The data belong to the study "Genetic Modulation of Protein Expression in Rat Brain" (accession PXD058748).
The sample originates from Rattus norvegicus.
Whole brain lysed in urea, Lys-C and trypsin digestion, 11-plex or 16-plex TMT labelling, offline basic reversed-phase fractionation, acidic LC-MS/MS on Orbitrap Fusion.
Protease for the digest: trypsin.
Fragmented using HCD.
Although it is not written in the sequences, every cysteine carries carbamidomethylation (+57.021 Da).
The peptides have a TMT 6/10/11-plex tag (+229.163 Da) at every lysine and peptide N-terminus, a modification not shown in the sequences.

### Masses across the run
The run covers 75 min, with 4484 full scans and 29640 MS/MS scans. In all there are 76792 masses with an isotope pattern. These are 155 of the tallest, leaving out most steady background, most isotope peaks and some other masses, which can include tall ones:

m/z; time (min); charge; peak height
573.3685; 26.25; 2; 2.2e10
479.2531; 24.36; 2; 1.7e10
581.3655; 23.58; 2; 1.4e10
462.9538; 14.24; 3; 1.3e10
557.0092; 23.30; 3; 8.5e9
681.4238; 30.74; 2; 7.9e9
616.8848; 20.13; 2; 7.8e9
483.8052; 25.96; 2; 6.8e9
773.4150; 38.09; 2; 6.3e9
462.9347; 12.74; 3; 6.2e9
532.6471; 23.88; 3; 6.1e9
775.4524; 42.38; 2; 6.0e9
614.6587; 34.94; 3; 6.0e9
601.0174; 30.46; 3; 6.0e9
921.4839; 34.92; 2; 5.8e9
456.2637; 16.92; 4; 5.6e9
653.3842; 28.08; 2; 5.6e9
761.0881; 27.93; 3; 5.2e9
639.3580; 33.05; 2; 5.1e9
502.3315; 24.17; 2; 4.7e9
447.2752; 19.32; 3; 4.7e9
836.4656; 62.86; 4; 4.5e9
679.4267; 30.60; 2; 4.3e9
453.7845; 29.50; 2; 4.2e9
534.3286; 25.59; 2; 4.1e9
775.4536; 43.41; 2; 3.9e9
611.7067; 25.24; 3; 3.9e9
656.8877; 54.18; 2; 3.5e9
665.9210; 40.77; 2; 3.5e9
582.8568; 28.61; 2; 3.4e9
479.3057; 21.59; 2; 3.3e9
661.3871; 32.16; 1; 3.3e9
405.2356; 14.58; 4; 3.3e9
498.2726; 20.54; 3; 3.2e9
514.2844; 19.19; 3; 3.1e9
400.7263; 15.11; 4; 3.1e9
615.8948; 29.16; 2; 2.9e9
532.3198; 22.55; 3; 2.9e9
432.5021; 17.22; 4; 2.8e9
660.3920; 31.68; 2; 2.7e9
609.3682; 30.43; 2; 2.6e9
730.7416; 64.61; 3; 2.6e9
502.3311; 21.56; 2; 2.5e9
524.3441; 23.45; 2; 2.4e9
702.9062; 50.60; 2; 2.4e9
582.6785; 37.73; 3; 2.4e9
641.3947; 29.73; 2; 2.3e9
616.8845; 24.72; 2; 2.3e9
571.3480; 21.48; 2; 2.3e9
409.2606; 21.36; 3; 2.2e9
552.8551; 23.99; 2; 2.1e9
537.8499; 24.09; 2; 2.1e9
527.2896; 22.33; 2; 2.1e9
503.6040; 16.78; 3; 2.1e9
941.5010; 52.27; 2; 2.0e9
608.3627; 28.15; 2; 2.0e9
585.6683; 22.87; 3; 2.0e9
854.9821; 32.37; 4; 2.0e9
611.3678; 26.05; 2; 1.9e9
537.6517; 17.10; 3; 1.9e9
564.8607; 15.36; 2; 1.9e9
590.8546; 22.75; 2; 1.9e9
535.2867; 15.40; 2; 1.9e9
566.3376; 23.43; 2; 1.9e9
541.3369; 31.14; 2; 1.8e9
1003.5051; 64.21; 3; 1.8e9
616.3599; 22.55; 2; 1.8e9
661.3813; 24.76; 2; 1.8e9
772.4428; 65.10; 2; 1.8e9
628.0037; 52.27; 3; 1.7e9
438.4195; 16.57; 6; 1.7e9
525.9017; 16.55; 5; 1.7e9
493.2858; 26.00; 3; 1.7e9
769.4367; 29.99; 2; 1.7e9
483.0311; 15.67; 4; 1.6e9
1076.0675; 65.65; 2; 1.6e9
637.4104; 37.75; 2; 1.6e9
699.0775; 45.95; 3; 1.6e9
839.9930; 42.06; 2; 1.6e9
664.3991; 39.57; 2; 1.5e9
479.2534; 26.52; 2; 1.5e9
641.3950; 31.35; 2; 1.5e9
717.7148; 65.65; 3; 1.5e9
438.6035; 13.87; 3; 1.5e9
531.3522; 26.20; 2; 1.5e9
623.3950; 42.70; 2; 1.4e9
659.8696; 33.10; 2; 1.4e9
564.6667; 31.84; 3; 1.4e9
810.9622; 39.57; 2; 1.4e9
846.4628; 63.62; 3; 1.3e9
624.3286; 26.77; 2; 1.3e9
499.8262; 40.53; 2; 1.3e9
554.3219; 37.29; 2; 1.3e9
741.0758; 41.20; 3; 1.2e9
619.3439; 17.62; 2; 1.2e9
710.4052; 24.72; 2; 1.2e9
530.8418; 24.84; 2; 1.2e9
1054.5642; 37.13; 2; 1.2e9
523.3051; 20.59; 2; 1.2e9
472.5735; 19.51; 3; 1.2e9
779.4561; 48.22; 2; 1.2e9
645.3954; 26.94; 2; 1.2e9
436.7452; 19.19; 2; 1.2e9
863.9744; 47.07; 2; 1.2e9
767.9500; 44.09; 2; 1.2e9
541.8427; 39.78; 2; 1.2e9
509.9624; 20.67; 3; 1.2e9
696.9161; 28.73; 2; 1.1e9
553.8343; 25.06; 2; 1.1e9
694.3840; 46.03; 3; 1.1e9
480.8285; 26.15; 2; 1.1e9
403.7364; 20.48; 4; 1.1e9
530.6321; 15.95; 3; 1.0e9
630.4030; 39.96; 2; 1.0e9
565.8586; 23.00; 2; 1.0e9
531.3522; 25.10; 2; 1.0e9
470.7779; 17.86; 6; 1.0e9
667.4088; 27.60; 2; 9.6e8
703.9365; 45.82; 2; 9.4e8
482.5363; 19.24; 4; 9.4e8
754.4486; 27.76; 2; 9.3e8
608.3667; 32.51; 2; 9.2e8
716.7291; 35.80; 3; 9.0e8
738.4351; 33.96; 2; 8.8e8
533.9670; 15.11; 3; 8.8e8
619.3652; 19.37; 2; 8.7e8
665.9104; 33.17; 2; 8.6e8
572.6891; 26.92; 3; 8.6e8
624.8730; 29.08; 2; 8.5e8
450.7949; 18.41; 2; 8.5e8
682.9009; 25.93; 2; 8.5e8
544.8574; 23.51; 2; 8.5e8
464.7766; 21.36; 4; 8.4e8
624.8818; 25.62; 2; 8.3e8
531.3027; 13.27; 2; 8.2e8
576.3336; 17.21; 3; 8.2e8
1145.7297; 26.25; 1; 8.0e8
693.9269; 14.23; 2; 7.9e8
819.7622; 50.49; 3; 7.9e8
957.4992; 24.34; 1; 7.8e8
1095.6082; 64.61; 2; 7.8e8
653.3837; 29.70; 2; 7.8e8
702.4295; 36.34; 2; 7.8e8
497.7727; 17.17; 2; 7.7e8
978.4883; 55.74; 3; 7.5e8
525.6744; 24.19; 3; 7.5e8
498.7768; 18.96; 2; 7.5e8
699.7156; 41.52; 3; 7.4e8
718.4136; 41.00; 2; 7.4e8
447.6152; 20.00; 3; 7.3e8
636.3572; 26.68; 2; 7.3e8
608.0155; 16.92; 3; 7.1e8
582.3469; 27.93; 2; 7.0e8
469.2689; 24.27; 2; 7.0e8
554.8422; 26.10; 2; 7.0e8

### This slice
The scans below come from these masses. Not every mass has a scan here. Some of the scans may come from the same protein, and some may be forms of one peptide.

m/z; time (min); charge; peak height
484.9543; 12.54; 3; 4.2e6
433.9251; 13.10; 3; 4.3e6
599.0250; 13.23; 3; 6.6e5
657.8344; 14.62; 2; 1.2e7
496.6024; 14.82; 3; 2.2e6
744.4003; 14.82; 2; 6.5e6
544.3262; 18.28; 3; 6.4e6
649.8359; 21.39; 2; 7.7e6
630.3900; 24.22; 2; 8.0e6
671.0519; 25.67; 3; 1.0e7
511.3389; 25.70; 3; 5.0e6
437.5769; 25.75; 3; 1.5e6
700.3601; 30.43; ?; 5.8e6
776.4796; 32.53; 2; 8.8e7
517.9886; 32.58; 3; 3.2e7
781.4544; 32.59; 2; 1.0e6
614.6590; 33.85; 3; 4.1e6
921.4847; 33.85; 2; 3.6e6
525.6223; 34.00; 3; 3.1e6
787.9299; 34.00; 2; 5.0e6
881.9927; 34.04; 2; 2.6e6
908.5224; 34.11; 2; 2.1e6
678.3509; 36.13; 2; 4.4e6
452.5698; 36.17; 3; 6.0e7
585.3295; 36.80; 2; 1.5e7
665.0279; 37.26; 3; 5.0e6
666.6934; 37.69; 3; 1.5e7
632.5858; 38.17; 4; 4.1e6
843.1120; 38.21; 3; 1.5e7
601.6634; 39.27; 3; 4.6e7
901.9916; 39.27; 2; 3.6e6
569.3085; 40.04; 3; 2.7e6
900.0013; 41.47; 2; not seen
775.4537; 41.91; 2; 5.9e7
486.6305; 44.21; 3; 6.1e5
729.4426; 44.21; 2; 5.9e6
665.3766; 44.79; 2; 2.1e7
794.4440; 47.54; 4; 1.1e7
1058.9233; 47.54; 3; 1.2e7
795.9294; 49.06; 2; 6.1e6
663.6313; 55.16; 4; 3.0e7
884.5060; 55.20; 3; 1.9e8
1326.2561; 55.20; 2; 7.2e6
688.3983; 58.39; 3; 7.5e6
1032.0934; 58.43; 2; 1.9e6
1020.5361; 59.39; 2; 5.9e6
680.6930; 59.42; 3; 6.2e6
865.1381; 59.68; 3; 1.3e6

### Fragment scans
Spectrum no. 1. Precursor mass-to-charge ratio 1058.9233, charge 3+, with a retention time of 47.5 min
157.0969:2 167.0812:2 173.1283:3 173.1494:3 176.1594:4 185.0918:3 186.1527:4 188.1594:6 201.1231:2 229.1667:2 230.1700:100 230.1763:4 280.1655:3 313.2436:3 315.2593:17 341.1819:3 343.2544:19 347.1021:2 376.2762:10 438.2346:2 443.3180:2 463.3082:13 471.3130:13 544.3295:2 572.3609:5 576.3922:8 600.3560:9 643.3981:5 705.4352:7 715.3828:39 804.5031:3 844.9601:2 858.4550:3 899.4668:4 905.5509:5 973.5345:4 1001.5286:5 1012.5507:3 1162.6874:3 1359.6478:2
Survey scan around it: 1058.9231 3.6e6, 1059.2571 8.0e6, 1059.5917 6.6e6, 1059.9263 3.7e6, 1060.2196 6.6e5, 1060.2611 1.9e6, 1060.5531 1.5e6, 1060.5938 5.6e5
Likeliest peptide: IQEDPSLCGEKPSISAVTVELSK
Posterior probability: 0.99
Protein: COMM domain containing 9 (Commd9, Q3MIE7)
Interpreted peaks:
376.2762: y1
463.3082: y2
576.3922: y3
705.4352: y4
804.5031: y5
905.5509: y6
1162.6874: y9
343.2544: b1
471.3130: b2
600.3560: b3
715.3828: b4
899.4668: b6
1012.5507: b7
858.4550: b11++
315.2593: a1
443.3180: a2
572.3609: a3
157.0969: int PS-CO
167.0812: int PS-H2O
173.1283: int SL-CO
185.0918: int PS
201.1231: int SL
347.1021: int CGE
544.3295: int GEK
230.1700: whole tag

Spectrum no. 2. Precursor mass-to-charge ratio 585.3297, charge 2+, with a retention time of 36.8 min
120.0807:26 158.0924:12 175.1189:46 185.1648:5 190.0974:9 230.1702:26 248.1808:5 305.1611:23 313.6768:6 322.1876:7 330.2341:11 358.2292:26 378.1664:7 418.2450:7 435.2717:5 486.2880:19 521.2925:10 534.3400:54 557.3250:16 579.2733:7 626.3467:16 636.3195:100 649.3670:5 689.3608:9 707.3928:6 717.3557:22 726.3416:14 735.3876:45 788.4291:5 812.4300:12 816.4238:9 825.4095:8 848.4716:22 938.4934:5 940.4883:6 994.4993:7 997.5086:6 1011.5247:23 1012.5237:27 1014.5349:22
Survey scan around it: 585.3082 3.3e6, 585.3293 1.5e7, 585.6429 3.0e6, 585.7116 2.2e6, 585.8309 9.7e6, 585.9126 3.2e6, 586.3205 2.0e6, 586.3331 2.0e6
Likeliest peptide: QYDVLFR
Posterior probability: 0.99
Protein: Ras-related protein Rab-15 (Rab15, P35289)
Interpreted peaks:
175.1189: y1
322.1876: y2
435.2717: y3
534.3400: y4
649.3670: y5
812.4300: y6
358.2292: b1
521.2925: b2
636.3195: b3
735.3876: b4
848.4716: b5
158.0924: y1-NH3
305.1611: y2-NH3
418.2450: y3-NH3
330.2341: a1
707.3928: a4
378.1664: int YDV
120.0807: imm(F)
230.1702: whole tag

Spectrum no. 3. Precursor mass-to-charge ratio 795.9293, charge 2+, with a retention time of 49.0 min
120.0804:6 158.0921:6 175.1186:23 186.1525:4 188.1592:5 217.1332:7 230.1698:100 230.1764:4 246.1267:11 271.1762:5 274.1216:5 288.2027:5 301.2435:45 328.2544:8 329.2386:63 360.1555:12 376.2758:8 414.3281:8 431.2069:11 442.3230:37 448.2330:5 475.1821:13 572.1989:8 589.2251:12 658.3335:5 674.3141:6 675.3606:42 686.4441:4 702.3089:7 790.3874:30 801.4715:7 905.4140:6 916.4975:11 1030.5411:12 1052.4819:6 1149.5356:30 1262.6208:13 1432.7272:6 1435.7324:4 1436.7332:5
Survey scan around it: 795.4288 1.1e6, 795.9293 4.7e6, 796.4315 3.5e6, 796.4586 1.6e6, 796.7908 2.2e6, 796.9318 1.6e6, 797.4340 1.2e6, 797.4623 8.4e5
Likeliest peptide: VLPFDDNICLR
Posterior probability: 0.99
Protein: Cadherin EGF LAG seven-pass G-type receptor 2 (Celsr2, Q9QYP2)
Interpreted peaks:
175.1186: y1
288.2027: y2
448.2330: y3
675.3606: y5
790.3874: y6
905.4140: y7
1052.4819: y8
1149.5356: y9
1262.6208: y10
329.2386: b1
442.3230: b2
686.4441: b4
801.4715: b5
916.4975: b6
1030.5411: b7
158.0921: y1-NH3
271.1762: y2-NH3
431.2069: y3-NH3
658.3335: y5-NH3
301.2435: a1
414.3281: a2
246.1267: int IC-CO
274.1216: int IC
360.1555: int PFD
475.1821: int PFDD
589.2251: int PFDDN
702.3089: int PFDDNI
120.0804: imm(F)
230.1698: whole tag

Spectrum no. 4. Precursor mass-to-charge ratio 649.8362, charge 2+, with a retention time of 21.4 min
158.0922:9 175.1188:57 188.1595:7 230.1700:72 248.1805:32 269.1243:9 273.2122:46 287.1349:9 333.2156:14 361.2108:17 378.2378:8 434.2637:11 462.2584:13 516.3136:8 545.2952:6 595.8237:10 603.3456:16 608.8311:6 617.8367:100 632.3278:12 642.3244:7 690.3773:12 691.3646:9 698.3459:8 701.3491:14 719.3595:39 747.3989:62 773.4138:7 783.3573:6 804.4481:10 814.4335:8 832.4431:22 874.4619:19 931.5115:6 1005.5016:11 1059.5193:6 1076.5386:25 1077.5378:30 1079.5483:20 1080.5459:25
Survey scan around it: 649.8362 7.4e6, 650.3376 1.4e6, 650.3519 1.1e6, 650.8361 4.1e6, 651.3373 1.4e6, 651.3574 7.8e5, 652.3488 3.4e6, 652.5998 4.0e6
Likeliest peptide: MTM[Oxidation]SSLVER
Posterior probability: 0.99
Protein: SET binding factor 1 (Sbf1, M0RAP5)
Interpreted peaks:
175.1188: y1
516.3136: y4
603.3456: y5
690.3773: y6
361.2108: b1
462.2584: b2
783.3573: b5
158.0922: y1-NH3
287.1349: y2-NH3
773.4138: y7-CH4SO
874.4619: y8-CH4SO
545.2952: b3-CH4SO
632.3278: b4-CH4SO
719.3595: b5-CH4SO
832.4431: b6-CH4SO
931.5115: b7-CH4SO
333.2156: a1
434.2637: a2
617.8367: precursor-CH4SO++
230.1700: whole tag

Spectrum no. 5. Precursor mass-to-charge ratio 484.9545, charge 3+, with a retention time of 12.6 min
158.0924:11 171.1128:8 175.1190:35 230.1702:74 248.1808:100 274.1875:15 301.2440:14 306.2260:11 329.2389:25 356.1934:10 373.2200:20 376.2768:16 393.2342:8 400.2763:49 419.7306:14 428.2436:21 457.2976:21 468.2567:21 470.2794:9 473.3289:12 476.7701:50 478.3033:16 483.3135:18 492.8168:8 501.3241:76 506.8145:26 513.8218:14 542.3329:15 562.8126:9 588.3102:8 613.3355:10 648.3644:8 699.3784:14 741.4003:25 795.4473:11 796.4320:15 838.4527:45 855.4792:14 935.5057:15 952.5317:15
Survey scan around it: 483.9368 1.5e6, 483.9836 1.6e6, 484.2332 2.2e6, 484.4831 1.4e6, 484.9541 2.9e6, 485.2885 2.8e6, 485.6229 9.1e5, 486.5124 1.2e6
Likeliest peptide: VATPPGATRPTR
Posterior probability: 0.99
Protein: CACN subunit beta associated regulatory protein (Cbarp, F1MAS1)
Interpreted peaks:
175.1190: y1
373.2200: y3
855.4792: y8
428.2436: y8++
952.5317: y9
476.7701: y9++
562.8126: y11++
329.2389: b1
400.2763: b2
501.3241: b3
158.0924: y1-NH3
356.1934: y3-NH3
741.4003: y7-NH3
838.4527: y8-NH3
419.7306: y8-NH3++
935.5057: y9-NH3
468.2567: y9-NH3++
483.3135: b3-H2O
301.2440: a1
473.3289: a3
230.1702: whole tag

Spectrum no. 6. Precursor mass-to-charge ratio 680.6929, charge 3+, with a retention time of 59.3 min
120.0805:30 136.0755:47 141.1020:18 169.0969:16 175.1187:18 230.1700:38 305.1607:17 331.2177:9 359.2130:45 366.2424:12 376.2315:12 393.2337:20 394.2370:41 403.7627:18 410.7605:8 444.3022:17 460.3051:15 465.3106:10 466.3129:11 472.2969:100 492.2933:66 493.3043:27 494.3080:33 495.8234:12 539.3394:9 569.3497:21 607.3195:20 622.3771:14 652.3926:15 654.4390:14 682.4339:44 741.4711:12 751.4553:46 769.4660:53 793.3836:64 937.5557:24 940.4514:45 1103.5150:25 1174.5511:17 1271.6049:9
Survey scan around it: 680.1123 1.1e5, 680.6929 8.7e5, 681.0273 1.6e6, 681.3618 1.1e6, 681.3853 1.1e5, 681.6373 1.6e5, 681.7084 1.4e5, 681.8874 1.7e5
Likeliest peptide: ELPLSPAYFGEDGIFR
Posterior probability: 0.99
Protein: Pre-B-cell leukemia transcription factor-interacting protein 1 (Pbxip1, A2VD12)
Interpreted peaks:
175.1187: y1
492.2933: y4
607.3195: y5
793.3836: y7
940.4514: y8
1103.5150: y9
1174.5511: y10
1271.6049: y11
359.2130: b1
472.2969: b2
569.3497: b3
682.4339: b4
769.4660: b5
937.5557: b7
305.1607: y2-NH3
751.4553: b5-H2O
331.2177: a1
444.3022: a2
654.4390: a4
741.4711: a5
141.1020: int PA-CO
169.0969: int PA
120.0805: imm(F)
136.0755: imm(Y)
230.1700: whole tag

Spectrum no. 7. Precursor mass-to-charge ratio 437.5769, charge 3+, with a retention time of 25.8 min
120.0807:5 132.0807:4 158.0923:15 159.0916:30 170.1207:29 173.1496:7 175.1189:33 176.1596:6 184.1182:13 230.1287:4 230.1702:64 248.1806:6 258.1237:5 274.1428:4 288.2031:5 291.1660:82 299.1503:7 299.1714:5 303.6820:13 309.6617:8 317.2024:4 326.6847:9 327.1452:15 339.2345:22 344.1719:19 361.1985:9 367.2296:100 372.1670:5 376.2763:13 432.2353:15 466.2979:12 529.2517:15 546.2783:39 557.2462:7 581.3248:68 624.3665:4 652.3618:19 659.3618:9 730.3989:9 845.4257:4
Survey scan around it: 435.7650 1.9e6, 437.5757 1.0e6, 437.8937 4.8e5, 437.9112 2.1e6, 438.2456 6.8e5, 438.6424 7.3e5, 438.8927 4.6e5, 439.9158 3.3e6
Likeliest peptide: HVDALNAWR
Posterior probability: 0.99
Protein: Protein O-mannosyl-transferase TMTC4 (Tmtc4, F1MAQ6)
Interpreted peaks:
175.1189: y1
361.1985: y2
432.2353: y3
546.2783: y4
659.3618: y5
730.3989: y6
845.4257: y7
367.2296: b1
184.1182: b1++
466.2979: b2
581.3248: b3
291.1660: b3++
652.3618: b4
326.6847: b4++
158.0923: y1-NH3
344.1719: y2-NH3
529.2517: y4-NH3
339.2345: a1
624.3665: a4
230.1287: int AW-CO
258.1237: int AW
299.1714: int ALN
372.1670: int NAW
159.0916: imm(W)
230.1702: whole tag

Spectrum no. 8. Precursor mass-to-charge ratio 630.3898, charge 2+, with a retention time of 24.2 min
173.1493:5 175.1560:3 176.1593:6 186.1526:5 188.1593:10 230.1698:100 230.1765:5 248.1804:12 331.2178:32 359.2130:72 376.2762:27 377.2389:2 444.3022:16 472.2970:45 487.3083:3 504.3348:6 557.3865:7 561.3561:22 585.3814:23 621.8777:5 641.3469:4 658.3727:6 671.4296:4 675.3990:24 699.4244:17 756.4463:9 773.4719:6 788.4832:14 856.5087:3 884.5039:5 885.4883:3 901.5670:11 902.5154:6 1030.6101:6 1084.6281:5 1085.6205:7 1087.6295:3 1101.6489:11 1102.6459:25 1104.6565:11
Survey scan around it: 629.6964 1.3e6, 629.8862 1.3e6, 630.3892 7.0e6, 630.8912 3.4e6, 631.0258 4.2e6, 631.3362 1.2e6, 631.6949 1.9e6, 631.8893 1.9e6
Likeliest peptide: ELLNGQK
Posterior probability: 0.99
Protein: Glycerol-3-phosphate dehydrogenase [NAD(+)] (Gpd1l, D3ZAP9)
Interpreted peaks:
376.2762: y1
504.3348: y2
561.3561: y3
675.3990: y4
788.4832: y5
901.5670: y6
359.2130: b1
472.2970: b2
585.3814: b3
699.4244: b4
756.4463: b5
884.5039: b6
487.3083: y2-NH3
658.3727: y4-NH3
331.2178: a1
444.3022: a2
557.3865: a3
671.4296: a4
856.5087: a6
621.8777: precursor-NH3++
230.1698: whole tag

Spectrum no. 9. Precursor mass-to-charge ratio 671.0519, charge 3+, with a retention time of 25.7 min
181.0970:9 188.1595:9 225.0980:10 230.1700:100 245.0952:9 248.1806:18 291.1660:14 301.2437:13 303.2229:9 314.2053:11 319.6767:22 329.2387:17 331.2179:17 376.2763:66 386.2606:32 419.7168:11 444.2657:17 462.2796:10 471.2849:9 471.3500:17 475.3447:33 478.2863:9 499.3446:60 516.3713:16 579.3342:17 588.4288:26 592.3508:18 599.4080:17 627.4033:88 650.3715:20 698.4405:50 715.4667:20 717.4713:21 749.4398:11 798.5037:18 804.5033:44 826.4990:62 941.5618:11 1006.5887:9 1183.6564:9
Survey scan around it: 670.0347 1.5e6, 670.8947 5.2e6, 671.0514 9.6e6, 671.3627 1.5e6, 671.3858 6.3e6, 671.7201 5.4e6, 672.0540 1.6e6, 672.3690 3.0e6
Likeliest peptide: VGLQAQPM[Oxidation]HSELVK
Posterior probability: 0.99
Protein: Ankyrin 2 (Ank2, A0A0G2KAS9)
Interpreted peaks:
376.2763: y1
475.3447: y2
588.4288: y3
717.4713: y4
804.5033: y5
941.5618: y6
471.2849: y6++
329.2387: b1
386.2606: b2
499.3446: b3
627.4033: b4
698.4405: b5
826.4990: b6
462.2796: y6-H2O++
1006.5887: b8-CH4SO
301.2437: a1
471.3500: a3
599.4080: a4
798.5037: a6
225.0980: int HS
245.0952: int PM[Oxidation]
230.1700: whole tag

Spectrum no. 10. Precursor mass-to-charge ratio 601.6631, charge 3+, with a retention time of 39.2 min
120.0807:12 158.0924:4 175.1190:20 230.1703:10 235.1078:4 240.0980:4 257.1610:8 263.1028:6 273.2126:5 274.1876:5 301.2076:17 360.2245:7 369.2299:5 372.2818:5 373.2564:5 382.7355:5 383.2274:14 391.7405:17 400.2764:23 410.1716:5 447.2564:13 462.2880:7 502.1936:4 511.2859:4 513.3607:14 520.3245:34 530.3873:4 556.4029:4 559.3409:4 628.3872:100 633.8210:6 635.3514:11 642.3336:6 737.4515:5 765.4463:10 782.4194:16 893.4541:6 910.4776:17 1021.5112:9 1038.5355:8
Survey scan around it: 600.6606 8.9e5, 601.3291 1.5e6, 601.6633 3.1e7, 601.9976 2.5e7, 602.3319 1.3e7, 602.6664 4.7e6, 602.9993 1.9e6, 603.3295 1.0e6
Likeliest peptide: AVLDHQQFDFVVR
Posterior probability: 0.99
Protein: SET binding factor 1 (Sbf1, M0RAP5)
Interpreted peaks:
175.1190: y1
274.1876: y2
373.2564: y3
520.3245: y4
635.3514: y5
782.4194: y6
910.4776: y7
1038.5355: y8
301.2076: b1
400.2764: b2
513.3607: b3
628.3872: b4
765.4463: b5
383.2274: b5++
447.2564: b6++
511.2859: b7++
642.3336: b9++
158.0924: y1-NH3
257.1610: y2-NH3
893.4541: y7-NH3
1021.5112: y8-NH3
633.8210: b9-NH3++
273.2126: a1
372.2818: a2
737.4515: a5
235.1078: int FD-CO
263.1028: int FD
410.1716: int FDF
120.0807: imm(F)
230.1703: whole tag

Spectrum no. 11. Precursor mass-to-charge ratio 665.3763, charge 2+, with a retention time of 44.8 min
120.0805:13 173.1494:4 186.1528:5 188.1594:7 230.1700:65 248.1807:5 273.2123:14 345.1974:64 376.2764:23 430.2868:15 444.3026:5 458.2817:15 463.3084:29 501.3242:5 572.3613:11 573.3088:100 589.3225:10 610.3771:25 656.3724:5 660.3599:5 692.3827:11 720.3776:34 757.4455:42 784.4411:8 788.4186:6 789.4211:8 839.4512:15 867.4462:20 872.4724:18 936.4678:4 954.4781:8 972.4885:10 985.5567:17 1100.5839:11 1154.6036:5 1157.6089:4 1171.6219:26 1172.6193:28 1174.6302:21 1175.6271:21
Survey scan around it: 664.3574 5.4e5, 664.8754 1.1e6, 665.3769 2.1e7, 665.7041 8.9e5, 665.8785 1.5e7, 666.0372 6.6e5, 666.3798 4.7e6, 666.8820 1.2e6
Likeliest peptide: DIDFFSK
Posterior probability: 0.99
Protein: Similar to CG31653-PA, isoform CRA_a (Bltp3b, A6IFS5)
Interpreted peaks:
376.2764: y1
463.3084: y2
610.3771: y3
757.4455: y4
872.4724: y5
985.5567: y6
345.1974: b1
458.2817: b2
573.3088: b3
720.3776: b4
867.4462: b5
954.4781: b6
936.4678: b6-H2O
430.2868: a2
692.3827: a4
839.4512: a5
656.3724: precursor-H2O++
120.0805: imm(F)
230.1700: whole tag

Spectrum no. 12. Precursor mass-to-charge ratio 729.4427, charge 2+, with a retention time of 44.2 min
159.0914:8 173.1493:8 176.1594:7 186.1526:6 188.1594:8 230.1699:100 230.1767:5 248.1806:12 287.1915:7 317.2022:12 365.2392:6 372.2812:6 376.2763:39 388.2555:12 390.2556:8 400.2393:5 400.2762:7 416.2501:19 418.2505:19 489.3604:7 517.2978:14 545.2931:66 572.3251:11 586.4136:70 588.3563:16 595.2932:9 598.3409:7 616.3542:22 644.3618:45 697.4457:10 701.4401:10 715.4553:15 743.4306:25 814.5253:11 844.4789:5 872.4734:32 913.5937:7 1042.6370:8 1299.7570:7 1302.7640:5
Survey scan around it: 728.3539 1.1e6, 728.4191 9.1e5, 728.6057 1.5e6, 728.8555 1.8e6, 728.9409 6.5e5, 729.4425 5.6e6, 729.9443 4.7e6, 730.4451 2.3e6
Likeliest peptide: WEVVEPLK
Posterior probability: 0.99
Protein: PX domain-containing protein kinase-like protein (Pxk, Q4FZZ1)
Interpreted peaks:
376.2763: y1
489.3604: y2
586.4136: y3
715.4553: y4
814.5253: y5
913.5937: y6
1042.6370: y7
416.2501: b1
545.2931: b2
644.3618: b3
743.4306: b4
872.4734: b5
697.4457: y4-H2O
388.2555: a1
517.2978: a2
844.4789: a5
159.0914: imm(W)
230.1699: whole tag

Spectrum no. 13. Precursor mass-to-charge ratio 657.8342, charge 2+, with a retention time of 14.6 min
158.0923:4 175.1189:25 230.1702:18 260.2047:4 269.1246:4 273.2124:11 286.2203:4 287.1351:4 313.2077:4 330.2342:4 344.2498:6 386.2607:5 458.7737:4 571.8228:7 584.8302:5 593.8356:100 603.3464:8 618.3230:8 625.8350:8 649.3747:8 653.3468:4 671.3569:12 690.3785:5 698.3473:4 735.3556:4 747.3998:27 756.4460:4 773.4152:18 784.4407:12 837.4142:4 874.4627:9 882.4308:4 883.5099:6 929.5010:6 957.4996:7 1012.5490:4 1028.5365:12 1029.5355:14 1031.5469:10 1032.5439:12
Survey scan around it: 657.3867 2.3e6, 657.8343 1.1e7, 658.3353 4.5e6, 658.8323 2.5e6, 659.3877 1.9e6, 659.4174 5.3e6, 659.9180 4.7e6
Compared with scan 4, this peptide measures about 16.00 Da heavier. Recurring here: that scan's y1, y5 and y6.
Likeliest peptide: M[Oxidation]TM[Oxidation]SSLVER
Posterior probability: 0.90
Protein: SET binding factor 1 (Sbf1, M0RAP5)
Interpreted peaks:
175.1189: y1
603.3464: y5
690.3785: y6
837.4142: y7
158.0923: y1-NH3
287.1351: y2-NH3
773.4152: y7-CH4SO
874.4627: y8-CH4SO
735.3556: b5-CH4SO
625.8350: precursor-CH4SO++
230.1702: whole tag

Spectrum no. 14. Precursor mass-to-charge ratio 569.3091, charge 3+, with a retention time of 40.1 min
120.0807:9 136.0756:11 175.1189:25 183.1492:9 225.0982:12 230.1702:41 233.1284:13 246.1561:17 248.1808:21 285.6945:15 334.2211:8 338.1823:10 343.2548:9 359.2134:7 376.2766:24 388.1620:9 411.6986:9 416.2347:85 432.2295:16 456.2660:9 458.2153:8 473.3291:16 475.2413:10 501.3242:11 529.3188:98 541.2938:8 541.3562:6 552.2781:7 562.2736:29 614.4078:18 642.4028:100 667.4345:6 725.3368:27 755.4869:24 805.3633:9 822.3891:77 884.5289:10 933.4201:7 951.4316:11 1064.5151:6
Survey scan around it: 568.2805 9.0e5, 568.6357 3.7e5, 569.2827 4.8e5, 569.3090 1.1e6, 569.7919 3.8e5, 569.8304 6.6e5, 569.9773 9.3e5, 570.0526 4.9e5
Likeliest peptide: ADLLLEPYSHYR
Posterior probability: 0.99
Protein: Myosin heavy chain 14 (Myh14, A0A8I6A9A3)
Interpreted peaks:
175.1189: y1
338.1823: y2
475.2413: y3
562.2736: y4
725.3368: y5
822.3891: y6
411.6986: y6++
951.4316: y7
1064.5151: y8
416.2347: b2
529.3188: b3
642.4028: b4
755.4869: b5
884.5289: b6
458.2153: y3-NH3
805.3633: y6-NH3
933.4201: y7-H2O
501.3242: a3
614.4078: a4
225.0982: int SH
388.1620: int YSH
136.0756: imm(Y)
230.1702: whole tag

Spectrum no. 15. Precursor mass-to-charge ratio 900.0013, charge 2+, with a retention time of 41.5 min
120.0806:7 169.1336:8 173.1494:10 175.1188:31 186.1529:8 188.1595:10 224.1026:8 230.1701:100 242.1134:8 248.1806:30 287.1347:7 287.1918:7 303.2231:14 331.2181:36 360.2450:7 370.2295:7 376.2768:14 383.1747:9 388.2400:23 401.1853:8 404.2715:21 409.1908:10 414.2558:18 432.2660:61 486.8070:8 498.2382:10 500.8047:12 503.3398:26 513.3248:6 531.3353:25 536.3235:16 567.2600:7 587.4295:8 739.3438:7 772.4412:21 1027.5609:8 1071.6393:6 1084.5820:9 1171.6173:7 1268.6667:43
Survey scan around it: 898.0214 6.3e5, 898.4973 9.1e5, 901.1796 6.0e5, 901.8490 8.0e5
Likeliest peptide: TTVPSGPPMTAILER
Posterior probability: 0.99
Protein: SET binding factor 1 (Sbf1, M0RAP5)
Interpreted peaks:
175.1188: y1
1027.5609: y9
1084.5820: y10
1171.6173: y11
1268.6667: y12
331.2181: b1
432.2660: b2
531.3353: b3
772.4412: b6
287.1347: y2-NH3
414.2558: b2-H2O
513.3248: b3-H2O
303.2231: a1
404.2715: a2
503.3398: a3
224.1026: int PSG-H2O
242.1134: int PSG
383.1747: int GPPM
401.1853: int PMTA
498.2382: int PPMTA
567.2600: int PSGPPM
230.1701: whole tag

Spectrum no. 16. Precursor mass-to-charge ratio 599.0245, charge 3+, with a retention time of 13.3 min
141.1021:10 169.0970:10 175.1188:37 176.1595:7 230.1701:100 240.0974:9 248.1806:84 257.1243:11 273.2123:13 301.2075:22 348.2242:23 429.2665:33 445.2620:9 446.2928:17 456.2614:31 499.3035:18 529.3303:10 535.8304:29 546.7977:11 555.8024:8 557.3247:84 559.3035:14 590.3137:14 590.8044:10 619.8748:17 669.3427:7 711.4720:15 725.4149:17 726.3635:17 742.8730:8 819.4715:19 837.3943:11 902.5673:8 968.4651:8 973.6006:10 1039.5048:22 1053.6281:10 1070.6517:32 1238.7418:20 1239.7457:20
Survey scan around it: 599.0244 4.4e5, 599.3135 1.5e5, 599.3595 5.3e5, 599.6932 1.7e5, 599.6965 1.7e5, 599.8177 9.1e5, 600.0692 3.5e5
Likeliest peptide: AQQPAPASSPVKR
Posterior probability: 0.99
Protein: Myocardin related transcription factor A (Mrtfa, A0A0G2JXC5)
Interpreted peaks:
175.1188: y1
902.5673: y6
973.6006: y7
1070.6517: y8
535.8304: y8++
1238.7418: y10
619.8748: y10++
301.2075: b1
429.2665: b2
557.3247: b3
725.4149: b5
711.4720: y4-NH3
1053.6281: y8-NH3
273.2123: a1
529.3303: a3
141.1021: int PA-CO
169.0970: int PA
257.1243: int QQ
230.1701: whole tag
1239.7457: y10 M+1

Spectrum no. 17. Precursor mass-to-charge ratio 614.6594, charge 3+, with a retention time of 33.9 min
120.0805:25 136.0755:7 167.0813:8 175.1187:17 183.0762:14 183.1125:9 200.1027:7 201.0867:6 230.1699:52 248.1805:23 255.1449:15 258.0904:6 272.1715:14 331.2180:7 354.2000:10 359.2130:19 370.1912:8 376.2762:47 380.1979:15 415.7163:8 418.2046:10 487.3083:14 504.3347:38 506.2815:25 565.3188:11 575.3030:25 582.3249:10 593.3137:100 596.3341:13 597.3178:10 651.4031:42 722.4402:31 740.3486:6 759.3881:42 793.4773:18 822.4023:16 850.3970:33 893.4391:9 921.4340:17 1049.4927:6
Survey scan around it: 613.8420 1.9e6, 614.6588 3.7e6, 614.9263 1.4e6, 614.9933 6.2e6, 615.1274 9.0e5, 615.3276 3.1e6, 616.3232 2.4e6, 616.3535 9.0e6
Likeliest peptide: EFSPCAQAAFQK
Posterior probability: 0.99
Protein: a variant or close relative of Hemoglobin subunit beta-1 (Hbb, P02091)
Interpreted peaks:
376.2762: y1
504.3347: y2
651.4031: y3
722.4402: y4
793.4773: y5
359.2130: b1
506.2815: b2
593.3137: b3
850.3970: b5
921.4340: b6
1049.4927: b7
487.3083: y2-NH3
575.3030: b3-H2O
331.2180: a1
565.3188: a3
822.4023: a5
893.4391: a6
200.1027: int AQ
258.0904: int PC
120.0805: imm(F)
230.1699: whole tag

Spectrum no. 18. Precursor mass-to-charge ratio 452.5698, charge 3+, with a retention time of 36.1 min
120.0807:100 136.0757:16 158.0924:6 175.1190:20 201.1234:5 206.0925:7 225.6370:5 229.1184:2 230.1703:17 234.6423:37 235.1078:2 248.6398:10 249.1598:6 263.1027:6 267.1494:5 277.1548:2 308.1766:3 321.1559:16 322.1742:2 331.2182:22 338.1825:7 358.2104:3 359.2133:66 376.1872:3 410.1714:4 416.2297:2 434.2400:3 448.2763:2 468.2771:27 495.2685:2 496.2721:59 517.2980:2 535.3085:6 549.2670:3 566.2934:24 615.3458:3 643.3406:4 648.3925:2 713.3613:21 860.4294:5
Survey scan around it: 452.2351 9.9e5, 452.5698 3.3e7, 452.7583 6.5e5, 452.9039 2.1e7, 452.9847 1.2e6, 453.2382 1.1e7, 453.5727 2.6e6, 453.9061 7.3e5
Likeliest peptide: EHFFDLYR
Posterior probability: 0.99
Protein: Ankyrin 2 (Ank2, A0A0G2KAS9)
Interpreted peaks:
175.1190: y1
338.1825: y2
566.2934: y4
713.3613: y5
860.4294: y6
359.2133: b1
496.2721: b2
248.6398: b2++
643.3406: b3
322.1742: b3++
158.0924: y1-NH3
321.1559: y2-NH3
434.2400: y3-NH3
549.2670: y4-NH3
331.2182: a1
468.2771: a2
615.3458: a3
201.1234: int DL-CO
229.1184: int DL
235.1078: int FD-CO
249.1598: int LY-CO
263.1027: int FD
277.1548: int LY
376.1872: int FDL
410.1714: int FFD
120.0807: imm(F)
136.0757: imm(Y)
230.1703: whole tag

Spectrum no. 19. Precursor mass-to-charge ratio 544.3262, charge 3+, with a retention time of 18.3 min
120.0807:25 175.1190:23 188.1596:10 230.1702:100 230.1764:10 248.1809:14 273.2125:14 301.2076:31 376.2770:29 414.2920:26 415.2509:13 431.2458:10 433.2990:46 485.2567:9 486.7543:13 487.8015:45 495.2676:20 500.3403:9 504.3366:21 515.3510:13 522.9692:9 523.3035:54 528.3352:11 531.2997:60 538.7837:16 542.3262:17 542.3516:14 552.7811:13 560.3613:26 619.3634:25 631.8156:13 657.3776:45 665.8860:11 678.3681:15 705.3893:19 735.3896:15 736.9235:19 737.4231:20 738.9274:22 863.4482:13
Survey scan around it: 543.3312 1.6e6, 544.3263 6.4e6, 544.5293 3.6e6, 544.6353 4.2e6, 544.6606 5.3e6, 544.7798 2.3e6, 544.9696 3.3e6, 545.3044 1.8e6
Likeliest peptide: AIQDTNNLKR
Posterior probability: 0.99
Protein: Similar to human chromosome 17 open reading frame 75 (C10h17orf75, D3ZEJ9)
Interpreted peaks:
175.1190: y1
487.8015: y6++
665.8860: y9++
301.2076: b1
414.2920: b2
542.3516: b3
657.3776: b4
515.3510: y2-NH3
273.2125: a1
230.1702: whole tag

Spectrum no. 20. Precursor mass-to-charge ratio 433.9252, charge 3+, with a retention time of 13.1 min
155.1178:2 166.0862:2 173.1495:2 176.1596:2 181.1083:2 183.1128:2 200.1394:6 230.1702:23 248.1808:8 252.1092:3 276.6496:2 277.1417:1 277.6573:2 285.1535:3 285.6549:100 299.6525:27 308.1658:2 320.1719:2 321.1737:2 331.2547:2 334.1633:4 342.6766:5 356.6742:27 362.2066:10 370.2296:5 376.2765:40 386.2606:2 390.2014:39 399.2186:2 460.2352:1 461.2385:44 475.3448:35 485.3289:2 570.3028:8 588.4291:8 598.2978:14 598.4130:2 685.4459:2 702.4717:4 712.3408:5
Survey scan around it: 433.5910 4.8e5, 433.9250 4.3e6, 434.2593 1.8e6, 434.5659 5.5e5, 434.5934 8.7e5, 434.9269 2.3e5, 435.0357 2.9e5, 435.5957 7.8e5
Likeliest peptide: CAHNIVK
Posterior probability: 0.99
Protein: WD repeat and FYVE domain-containing protein 3 (Wdfy3, A0A8I6A7K7)
Interpreted peaks:
376.2765: y1
475.3448: y2
588.4291: y3
702.4717: y4
390.2014: b1
461.2385: b2
598.2978: b3
299.6525: b3++
712.3408: b4
356.6742: b4++
685.4459: y4-NH3
362.2066: a1
570.3028: a3
252.1092: int HN
230.1702: whole tag

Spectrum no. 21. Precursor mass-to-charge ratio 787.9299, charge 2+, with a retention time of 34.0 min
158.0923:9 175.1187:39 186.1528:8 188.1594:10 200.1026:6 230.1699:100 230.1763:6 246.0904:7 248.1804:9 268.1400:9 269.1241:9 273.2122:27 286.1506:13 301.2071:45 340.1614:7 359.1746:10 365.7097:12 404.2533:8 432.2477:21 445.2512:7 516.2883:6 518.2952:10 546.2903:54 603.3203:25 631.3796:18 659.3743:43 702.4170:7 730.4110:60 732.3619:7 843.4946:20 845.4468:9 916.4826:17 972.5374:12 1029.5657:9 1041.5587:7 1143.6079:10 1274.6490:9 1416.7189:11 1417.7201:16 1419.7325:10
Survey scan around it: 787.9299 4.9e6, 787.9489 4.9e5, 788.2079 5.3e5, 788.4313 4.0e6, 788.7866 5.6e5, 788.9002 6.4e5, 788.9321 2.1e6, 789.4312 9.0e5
Likeliest peptide: AMNLALESAAAQR
Posterior probability: 0.99
Protein: Disks large-associated protein 2 (Dlgap2, P97837)
Interpreted peaks:
175.1187: y1
445.2512: y4
516.2883: y5
603.3203: y6
732.3619: y7
845.4468: y8
916.4826: y9
1029.5657: y10
1143.6079: y11
1274.6490: y12
301.2071: b1
432.2477: b2
546.2903: b3
659.3743: b4
730.4110: b5
843.4946: b6
972.5374: b7
158.0923: y1-NH3
286.1506: y2-NH3
1041.5587: b8-H2O
273.2122: a1
404.2533: a2
518.2952: a3
631.3796: a4
702.4170: a5
200.1026: int AQ
246.0904: int MN
359.1746: int MNL
230.1699: whole tag

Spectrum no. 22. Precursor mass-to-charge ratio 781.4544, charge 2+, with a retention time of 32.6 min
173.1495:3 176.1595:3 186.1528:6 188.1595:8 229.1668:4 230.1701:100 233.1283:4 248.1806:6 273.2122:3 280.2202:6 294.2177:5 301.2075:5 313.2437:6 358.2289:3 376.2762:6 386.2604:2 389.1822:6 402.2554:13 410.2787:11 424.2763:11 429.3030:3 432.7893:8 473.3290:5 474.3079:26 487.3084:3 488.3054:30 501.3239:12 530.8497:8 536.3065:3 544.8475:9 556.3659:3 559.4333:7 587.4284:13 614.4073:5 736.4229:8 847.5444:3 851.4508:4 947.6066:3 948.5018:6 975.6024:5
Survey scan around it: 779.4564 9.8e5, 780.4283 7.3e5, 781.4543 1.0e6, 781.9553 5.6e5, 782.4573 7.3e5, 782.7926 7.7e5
Likeliest peptide: ATVIPDSLCK
Posterior probability: 0.99
Protein: Ankyrin 2 (Ank2, A0A0G2KAS9)
Interpreted peaks:
376.2762: y1
536.3065: y2
736.4229: y4
851.4508: y5
948.5018: y6
301.2075: b1
402.2554: b2
501.3239: b3
614.4073: b4
273.2122: a1
473.3290: a3
230.1701: whole tag

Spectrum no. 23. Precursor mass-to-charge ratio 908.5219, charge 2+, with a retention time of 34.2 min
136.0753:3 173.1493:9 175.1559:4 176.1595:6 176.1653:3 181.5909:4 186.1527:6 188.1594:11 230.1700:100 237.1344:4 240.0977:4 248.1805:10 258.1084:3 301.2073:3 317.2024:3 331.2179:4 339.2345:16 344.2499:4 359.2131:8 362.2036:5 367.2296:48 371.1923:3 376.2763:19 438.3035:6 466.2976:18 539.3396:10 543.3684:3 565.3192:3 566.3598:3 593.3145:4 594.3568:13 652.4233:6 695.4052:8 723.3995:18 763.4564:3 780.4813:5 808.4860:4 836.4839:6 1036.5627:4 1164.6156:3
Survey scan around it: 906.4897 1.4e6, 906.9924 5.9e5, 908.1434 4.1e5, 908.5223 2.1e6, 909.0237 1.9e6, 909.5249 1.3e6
Likeliest peptide: HVQELAEQLYK
Posterior probability: 0.99
Protein: SET binding factor 1 (Sbf1, M0RAP5)
Interpreted peaks:
376.2763: y1
539.3396: y2
652.4233: y3
780.4813: y4
367.2296: b1
466.2976: b2
594.3568: b3
723.3995: b4
836.4839: b5
1036.5627: b7
1164.6156: b8
763.4564: y4-NH3
339.2345: a1
438.3035: a2
566.3598: a3
695.4052: a4
808.4860: a5
240.0977: int QE-H2O
258.1084: int QE
371.1923: int QEL
136.0753: imm(Y)
230.1700: whole tag

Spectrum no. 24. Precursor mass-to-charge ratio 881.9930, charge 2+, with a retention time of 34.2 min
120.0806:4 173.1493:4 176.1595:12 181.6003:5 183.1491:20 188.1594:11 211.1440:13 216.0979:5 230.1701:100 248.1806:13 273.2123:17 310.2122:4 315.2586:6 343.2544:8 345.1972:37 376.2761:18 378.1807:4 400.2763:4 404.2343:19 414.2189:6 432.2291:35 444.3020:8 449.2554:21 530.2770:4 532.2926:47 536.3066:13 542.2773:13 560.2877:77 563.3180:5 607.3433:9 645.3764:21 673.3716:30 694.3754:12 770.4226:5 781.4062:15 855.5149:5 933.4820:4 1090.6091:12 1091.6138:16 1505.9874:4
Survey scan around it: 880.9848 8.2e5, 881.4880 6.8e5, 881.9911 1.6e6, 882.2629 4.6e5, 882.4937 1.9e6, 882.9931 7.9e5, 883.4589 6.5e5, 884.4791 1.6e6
Likeliest peptide: DSQLPLVSSACK
Posterior probability: 0.99
Protein: Ankyrin 2 (Ank2, A0A0G2KAS9)
Interpreted peaks:
376.2761: y1
536.3066: y2
607.3433: y3
694.3754: y4
781.4062: y5
1090.6091: y8
345.1972: b1
432.2291: b2
560.2877: b3
673.3716: b4
770.4226: b5
414.2189: b2-H2O
542.2773: b3-H2O
404.2343: a2
532.2926: a3
645.3764: a4
183.1491: int LP-CO
211.1440: int LP
216.0979: int SQ
310.2122: int PLV
230.1701: whole tag

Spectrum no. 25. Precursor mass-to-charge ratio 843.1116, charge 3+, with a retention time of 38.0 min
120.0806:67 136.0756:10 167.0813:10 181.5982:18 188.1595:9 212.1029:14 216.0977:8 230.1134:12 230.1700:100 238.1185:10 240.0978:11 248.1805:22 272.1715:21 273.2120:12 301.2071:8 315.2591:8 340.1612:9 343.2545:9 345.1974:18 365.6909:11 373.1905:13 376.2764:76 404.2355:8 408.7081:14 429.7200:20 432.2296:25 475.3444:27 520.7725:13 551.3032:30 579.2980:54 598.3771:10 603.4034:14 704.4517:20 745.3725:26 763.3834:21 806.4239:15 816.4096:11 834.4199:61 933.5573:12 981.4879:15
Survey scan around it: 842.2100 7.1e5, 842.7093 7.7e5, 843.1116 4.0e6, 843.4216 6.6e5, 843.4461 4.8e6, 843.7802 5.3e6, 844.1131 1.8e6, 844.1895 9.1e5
Likeliest peptide: DSFPSAFASGAAQQTQTQVK
Posterior probability: 0.99
Protein: Synergin gamma (Synrg, Q9JKC9)
Interpreted peaks:
376.2764: y1
475.3444: y2
603.4034: y3
704.4517: y4
933.5573: y6
345.1974: b1
432.2296: b2
579.2980: b3
763.3834: b5
834.4199: b6
981.4879: b7
745.3725: b5-H2O
816.4096: b6-H2O
404.2355: a2
551.3032: a3
806.4239: a6
212.1029: int QT-H2O
216.0977: int ASG
230.1134: int QT
120.0806: imm(F)
230.1700: whole tag

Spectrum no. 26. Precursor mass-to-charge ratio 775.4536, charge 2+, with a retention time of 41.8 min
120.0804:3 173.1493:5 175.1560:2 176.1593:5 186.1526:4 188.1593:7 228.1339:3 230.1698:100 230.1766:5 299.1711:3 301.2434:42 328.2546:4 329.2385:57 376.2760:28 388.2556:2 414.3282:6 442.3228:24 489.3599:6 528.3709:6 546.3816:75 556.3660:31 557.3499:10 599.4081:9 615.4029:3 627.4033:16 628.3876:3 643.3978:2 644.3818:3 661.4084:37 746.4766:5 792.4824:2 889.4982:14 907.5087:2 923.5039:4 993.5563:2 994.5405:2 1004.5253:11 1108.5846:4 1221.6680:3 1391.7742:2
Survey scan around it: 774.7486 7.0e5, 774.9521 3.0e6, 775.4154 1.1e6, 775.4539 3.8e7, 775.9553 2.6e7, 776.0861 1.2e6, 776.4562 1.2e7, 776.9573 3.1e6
Likeliest peptide: VINAFDDGLK
Posterior probability: 0.99
Protein: Hemoglobin subunit beta-1 (Hbb, P02091) (or a close relative)
Interpreted peaks:
376.2760: y1
489.3599: y2
546.3816: y3
661.4084: y4
923.5039: y6
994.5405: y7
1108.5846: y8
1221.6680: y9
329.2385: b1
442.3228: b2
556.3660: b3
627.4033: b4
889.4982: b6
1004.5253: b7
643.3978: y4-H2O
644.3818: y4-NH3
301.2434: a1
414.3282: a2
528.3709: a3
599.4081: a4
228.1339: int IN
299.1711: int INA
120.0804: imm(F)
230.1698: whole tag

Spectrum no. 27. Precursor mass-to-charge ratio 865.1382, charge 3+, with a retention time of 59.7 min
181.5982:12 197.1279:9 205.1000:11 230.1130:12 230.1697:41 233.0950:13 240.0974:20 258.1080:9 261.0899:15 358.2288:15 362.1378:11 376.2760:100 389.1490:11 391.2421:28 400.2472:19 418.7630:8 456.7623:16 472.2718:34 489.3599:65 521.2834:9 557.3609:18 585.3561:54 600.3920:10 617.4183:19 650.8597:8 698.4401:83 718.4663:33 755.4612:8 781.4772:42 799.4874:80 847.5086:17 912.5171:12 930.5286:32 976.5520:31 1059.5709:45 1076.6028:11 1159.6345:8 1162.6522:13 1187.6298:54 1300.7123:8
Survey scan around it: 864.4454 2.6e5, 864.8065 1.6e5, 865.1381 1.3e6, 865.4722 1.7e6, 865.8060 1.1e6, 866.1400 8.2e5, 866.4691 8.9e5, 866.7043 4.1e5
Likeliest peptide: QNLLTMEQIMSVEETQIK
Posterior probability: 0.99
Protein: G protein-coupled receptor kinase 3 (Grk3, P26819)
Interpreted peaks:
376.2760: y1
489.3599: y2
617.4183: y3
718.4663: y4
847.5086: y5
976.5520: y6
1162.6522: y8
358.2288: b1
472.2718: b2
585.3561: b3
698.4401: b4
799.4874: b5
930.5286: b6
1059.5709: b7
1187.6298: b8
1300.7123: b9
600.3920: y3-NH3
781.4772: b5-H2O
912.5171: b6-H2O
557.3609: a3
1159.6345: a8
205.1000: int TM-CO
230.1130: int TQ
233.0950: int TM
240.0974: int EQ-H2O
258.1080: int EQ
261.0899: int ME
362.1378: int TME
389.1490: int MEQ
230.1697: whole tag

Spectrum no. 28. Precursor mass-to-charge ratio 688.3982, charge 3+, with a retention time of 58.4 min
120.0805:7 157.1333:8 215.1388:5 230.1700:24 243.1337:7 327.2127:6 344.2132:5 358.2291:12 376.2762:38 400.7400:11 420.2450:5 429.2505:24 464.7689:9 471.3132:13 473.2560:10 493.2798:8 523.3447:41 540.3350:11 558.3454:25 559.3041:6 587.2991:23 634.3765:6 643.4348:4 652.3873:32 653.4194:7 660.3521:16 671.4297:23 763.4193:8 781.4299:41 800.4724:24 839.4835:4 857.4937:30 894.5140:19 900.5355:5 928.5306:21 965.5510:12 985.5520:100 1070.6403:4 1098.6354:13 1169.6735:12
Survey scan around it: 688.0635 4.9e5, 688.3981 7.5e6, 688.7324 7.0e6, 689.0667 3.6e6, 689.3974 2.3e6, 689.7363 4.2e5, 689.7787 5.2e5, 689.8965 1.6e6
Likeliest peptide: QLSLEGAGLAIEEFK
Posterior probability: 0.99
Protein: Synergin gamma (Synrg, Q9JKC9)
Interpreted peaks:
376.2762: y1
523.3447: y2
652.3873: y3
781.4299: y4
894.5140: y5
965.5510: y6
358.2291: b1
471.3132: b2
558.3454: b3
671.4297: b4
800.4724: b5
857.4937: b6
928.5306: b7
985.5520: b8
1098.6354: b9
1169.6735: b10
634.3765: y3-H2O
763.4193: y4-H2O
540.3350: b3-H2O
653.4194: b4-H2O
839.4835: b6-H2O
643.4348: a4
900.5355: a7
1070.6403: a9
215.1388: int LE-CO
243.1337: int LE
120.0805: imm(F)
230.1700: whole tag

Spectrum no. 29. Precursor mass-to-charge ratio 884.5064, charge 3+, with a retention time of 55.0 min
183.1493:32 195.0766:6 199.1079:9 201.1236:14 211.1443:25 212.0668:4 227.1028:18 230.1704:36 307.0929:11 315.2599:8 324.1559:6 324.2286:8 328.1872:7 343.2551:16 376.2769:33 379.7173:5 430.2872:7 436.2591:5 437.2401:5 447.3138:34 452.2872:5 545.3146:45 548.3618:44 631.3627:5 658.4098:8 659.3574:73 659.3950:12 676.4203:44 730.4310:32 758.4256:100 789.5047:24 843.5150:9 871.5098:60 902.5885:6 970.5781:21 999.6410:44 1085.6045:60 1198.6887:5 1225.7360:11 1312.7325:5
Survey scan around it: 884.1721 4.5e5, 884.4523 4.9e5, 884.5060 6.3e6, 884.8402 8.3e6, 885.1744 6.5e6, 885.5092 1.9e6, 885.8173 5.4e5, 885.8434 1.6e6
Likeliest peptide: ISDNVLVDINNPEPLIQTAK
Posterior probability: 0.99
Protein: T-complex protein 1 subunit epsilon (Cct5, Q68FQ0)
Interpreted peaks:
376.2769: y1
447.3138: y2
548.3618: y3
676.4203: y4
789.5047: y5
902.5885: y6
999.6410: y7
1225.7360: y9
343.2551: b1
430.2872: b2
545.3146: b3
659.3574: b4
758.4256: b5
871.5098: b6
970.5781: b7
1085.6045: b8
1198.6887: b9
1312.7325: b10
658.4098: y4-H2O
659.3950: y4-NH3
315.2599: a1
631.3627: a4
730.4310: a5
843.5150: a6
183.1493: int PL-CO
199.1079: int PE-CO
211.1443: int PL
227.1028: int PE
324.1559: int PEP
324.2286: int PLI
328.1872: int LVD
437.2401: int PEPL
452.2872: int PLIQ
230.1704: whole tag

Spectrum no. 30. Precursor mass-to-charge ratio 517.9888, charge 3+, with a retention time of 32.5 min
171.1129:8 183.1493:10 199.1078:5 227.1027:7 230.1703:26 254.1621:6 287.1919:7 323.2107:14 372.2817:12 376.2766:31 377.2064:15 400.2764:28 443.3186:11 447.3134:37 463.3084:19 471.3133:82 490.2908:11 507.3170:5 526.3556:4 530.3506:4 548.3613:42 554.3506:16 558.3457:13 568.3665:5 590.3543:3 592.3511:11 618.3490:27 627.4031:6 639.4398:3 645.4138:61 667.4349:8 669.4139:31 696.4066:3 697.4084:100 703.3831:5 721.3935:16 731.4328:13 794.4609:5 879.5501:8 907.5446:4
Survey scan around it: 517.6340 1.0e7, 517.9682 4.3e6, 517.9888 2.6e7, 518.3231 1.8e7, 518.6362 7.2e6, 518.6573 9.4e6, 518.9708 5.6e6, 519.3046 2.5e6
Likeliest peptide: GLAPEPLPTAK
Posterior probability: 0.99
Protein: Ankyrin 2 (Ank2, A0A0G2KAS9)
Interpreted peaks:
376.2766: y1
447.3134: y2
548.3613: y3
645.4138: y4
323.2107: y4++
287.1919: b1
400.2764: b2
471.3133: b3
568.3665: b4
697.4084: b5
794.4609: b6
907.5446: b7
530.3506: y3-H2O
627.4031: y4-H2O
372.2817: a2
443.3186: a3
669.4139: a5
879.5501: a7
171.1129: int PT-CO
199.1078: int PT
227.1027: int PE
230.1703: whole tag

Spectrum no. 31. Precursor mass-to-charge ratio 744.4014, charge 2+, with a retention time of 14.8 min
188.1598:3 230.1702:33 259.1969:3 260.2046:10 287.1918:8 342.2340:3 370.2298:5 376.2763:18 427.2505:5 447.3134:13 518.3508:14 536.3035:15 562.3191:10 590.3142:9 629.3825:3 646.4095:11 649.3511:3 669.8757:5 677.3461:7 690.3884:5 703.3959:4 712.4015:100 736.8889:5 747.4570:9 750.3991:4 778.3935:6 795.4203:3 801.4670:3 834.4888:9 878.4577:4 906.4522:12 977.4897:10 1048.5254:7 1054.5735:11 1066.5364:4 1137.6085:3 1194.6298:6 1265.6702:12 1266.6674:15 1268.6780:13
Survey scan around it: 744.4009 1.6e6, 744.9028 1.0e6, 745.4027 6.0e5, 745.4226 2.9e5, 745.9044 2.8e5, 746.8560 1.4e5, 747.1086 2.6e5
Likeliest peptide: GM[Oxidation]GYSTQAAK
Posterior probability: 0.99
Protein: Negative regulator of ubiquitin-like proteins 1 (Nub1, A0ABK0LZ87)
Interpreted peaks:
376.2763: y1
447.3134: y2
518.3508: y3
646.4095: y4
747.4570: y5
834.4888: y6
1054.5735: y8
287.1918: b1
629.3825: y4-NH3
1137.6085: y9-CH4SO
370.2298: b2-CH4SO
427.2505: b3-CH4SO
590.3142: b4-CH4SO
677.3461: b5-CH4SO
778.3935: b6-CH4SO
906.4522: b7-CH4SO
977.4897: b8-CH4SO
1048.5254: b9-CH4SO
259.1969: a1
712.4015: precursor-CH4SO++
230.1702: whole tag

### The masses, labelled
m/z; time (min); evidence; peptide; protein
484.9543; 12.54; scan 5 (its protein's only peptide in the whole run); VATPPGATRPTR; Cbarp (rests on one peptide)
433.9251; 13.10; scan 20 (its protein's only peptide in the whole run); CAHNIVK; Wdfy3 (rests on one peptide)
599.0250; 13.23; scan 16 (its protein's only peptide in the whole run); AQQPAPASSPVKR; Mrtfa (rests on one peptide)
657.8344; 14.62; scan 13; M[Oxidation]TM[Oxidation]SSLVER; Sbf1
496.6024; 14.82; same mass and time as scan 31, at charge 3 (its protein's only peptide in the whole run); GM[Oxidation]GYSTQAAK; Nub1 (rests on one peptide)
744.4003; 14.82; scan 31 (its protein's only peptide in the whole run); GM[Oxidation]GYSTQAAK; Nub1 (rests on one peptide)
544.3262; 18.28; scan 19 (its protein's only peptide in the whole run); AIQDTNNLKR; C10h17orf75 (rests on one peptide)
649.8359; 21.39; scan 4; MTM[Oxidation]SSLVER; Sbf1
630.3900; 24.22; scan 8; ELLNGQK; Gpd1l
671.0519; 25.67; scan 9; VGLQAQPM[Oxidation]HSELVK; Ank2
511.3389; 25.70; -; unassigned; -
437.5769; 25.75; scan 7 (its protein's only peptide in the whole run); HVDALNAWR; Tmtc4 (rests on one peptide)
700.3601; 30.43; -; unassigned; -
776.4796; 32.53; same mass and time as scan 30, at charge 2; GLAPEPLPTAK; Ank2
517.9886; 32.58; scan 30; GLAPEPLPTAK; Ank2
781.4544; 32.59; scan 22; ATVIPDSLCK; Ank2
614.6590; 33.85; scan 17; EFSPCAQAAFQK; a variant or close relative of Hbb
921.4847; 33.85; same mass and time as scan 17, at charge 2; EFSPCAQAAFQK; a variant or close relative of Hbb
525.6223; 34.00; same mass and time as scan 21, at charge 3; AMNLALESAAAQR; Dlgap2
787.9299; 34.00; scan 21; AMNLALESAAAQR; Dlgap2
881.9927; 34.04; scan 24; DSQLPLVSSACK; Ank2
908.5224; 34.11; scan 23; HVQELAEQLYK; Sbf1
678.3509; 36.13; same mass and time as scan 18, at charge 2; EHFFDLYR; Ank2
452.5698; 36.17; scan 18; EHFFDLYR; Ank2
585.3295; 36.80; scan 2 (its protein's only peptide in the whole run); QYDVLFR; Rab15 (rests on one peptide)
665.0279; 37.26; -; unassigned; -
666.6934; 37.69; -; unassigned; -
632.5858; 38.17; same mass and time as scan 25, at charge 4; DSFPSAFASGAAQQTQTQVK; Synrg
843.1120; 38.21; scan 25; DSFPSAFASGAAQQTQTQVK; Synrg
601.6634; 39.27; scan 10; AVLDHQQFDFVVR; Sbf1
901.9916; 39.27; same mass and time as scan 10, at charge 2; AVLDHQQFDFVVR; Sbf1
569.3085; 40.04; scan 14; ADLLLEPYSHYR; Myh14
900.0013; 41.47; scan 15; TTVPSGPPMTAILER; Sbf1
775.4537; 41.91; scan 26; VINAFDDGLK; Hbb (or a close relative)
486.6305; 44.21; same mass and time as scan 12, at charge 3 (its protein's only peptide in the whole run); WEVVEPLK; Pxk (rests on one peptide)
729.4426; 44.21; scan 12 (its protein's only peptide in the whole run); WEVVEPLK; Pxk (rests on one peptide)
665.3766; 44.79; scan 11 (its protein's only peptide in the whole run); DIDFFSK; Bltp3b (rests on one peptide)
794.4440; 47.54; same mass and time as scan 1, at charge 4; IQEDPSLCGEKPSISAVTVELSK; Commd9
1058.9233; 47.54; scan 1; IQEDPSLCGEKPSISAVTVELSK; Commd9
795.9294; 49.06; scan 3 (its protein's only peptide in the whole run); VLPFDDNICLR; Celsr2 (rests on one peptide)
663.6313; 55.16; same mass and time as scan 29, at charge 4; ISDNVLVDINNPEPLIQTAK; Cct5
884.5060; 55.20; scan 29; ISDNVLVDINNPEPLIQTAK; Cct5
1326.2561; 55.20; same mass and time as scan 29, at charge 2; ISDNVLVDINNPEPLIQTAK; Cct5
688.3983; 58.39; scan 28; QLSLEGAGLAIEEFK; Synrg
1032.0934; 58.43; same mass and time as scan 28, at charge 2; QLSLEGAGLAIEEFK; Synrg
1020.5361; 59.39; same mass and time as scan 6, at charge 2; ELPLSPAYFGEDGIFR; Pbxip1
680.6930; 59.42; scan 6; ELPLSPAYFGEDGIFR; Pbxip1
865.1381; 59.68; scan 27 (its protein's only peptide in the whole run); QNLLTMEQIMSVEETQIK; Grk3 (rests on one peptide)

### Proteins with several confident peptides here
- Scans 4, 10, 13, 15 and 23: 4 peptides of SET binding factor 1 (Sbf1, M0RAP5). These scans cover residues 466-476, 537-551, 614-626 and 1116-1124 of its 1893 residues.
- Scans 9, 18, 22, 24 and 30: 5 peptides of Ankyrin 2 (Ank2, A0A0G2KAS9). These scans cover residues 1209-1222, 1757-1767, 2363-2374, 3472-3479 and 3783-3792 of its 4013 residues.
- Scans 17 and 26: 2 peptides of Hemoglobin subunit beta-1 (Hbb, P02091) or of its close relatives.
- Scans 25 and 28: 2 peptides of Synergin gamma (Synrg, Q9JKC9). These scans cover residues 684-703 and 842-856 of its 1329 residues.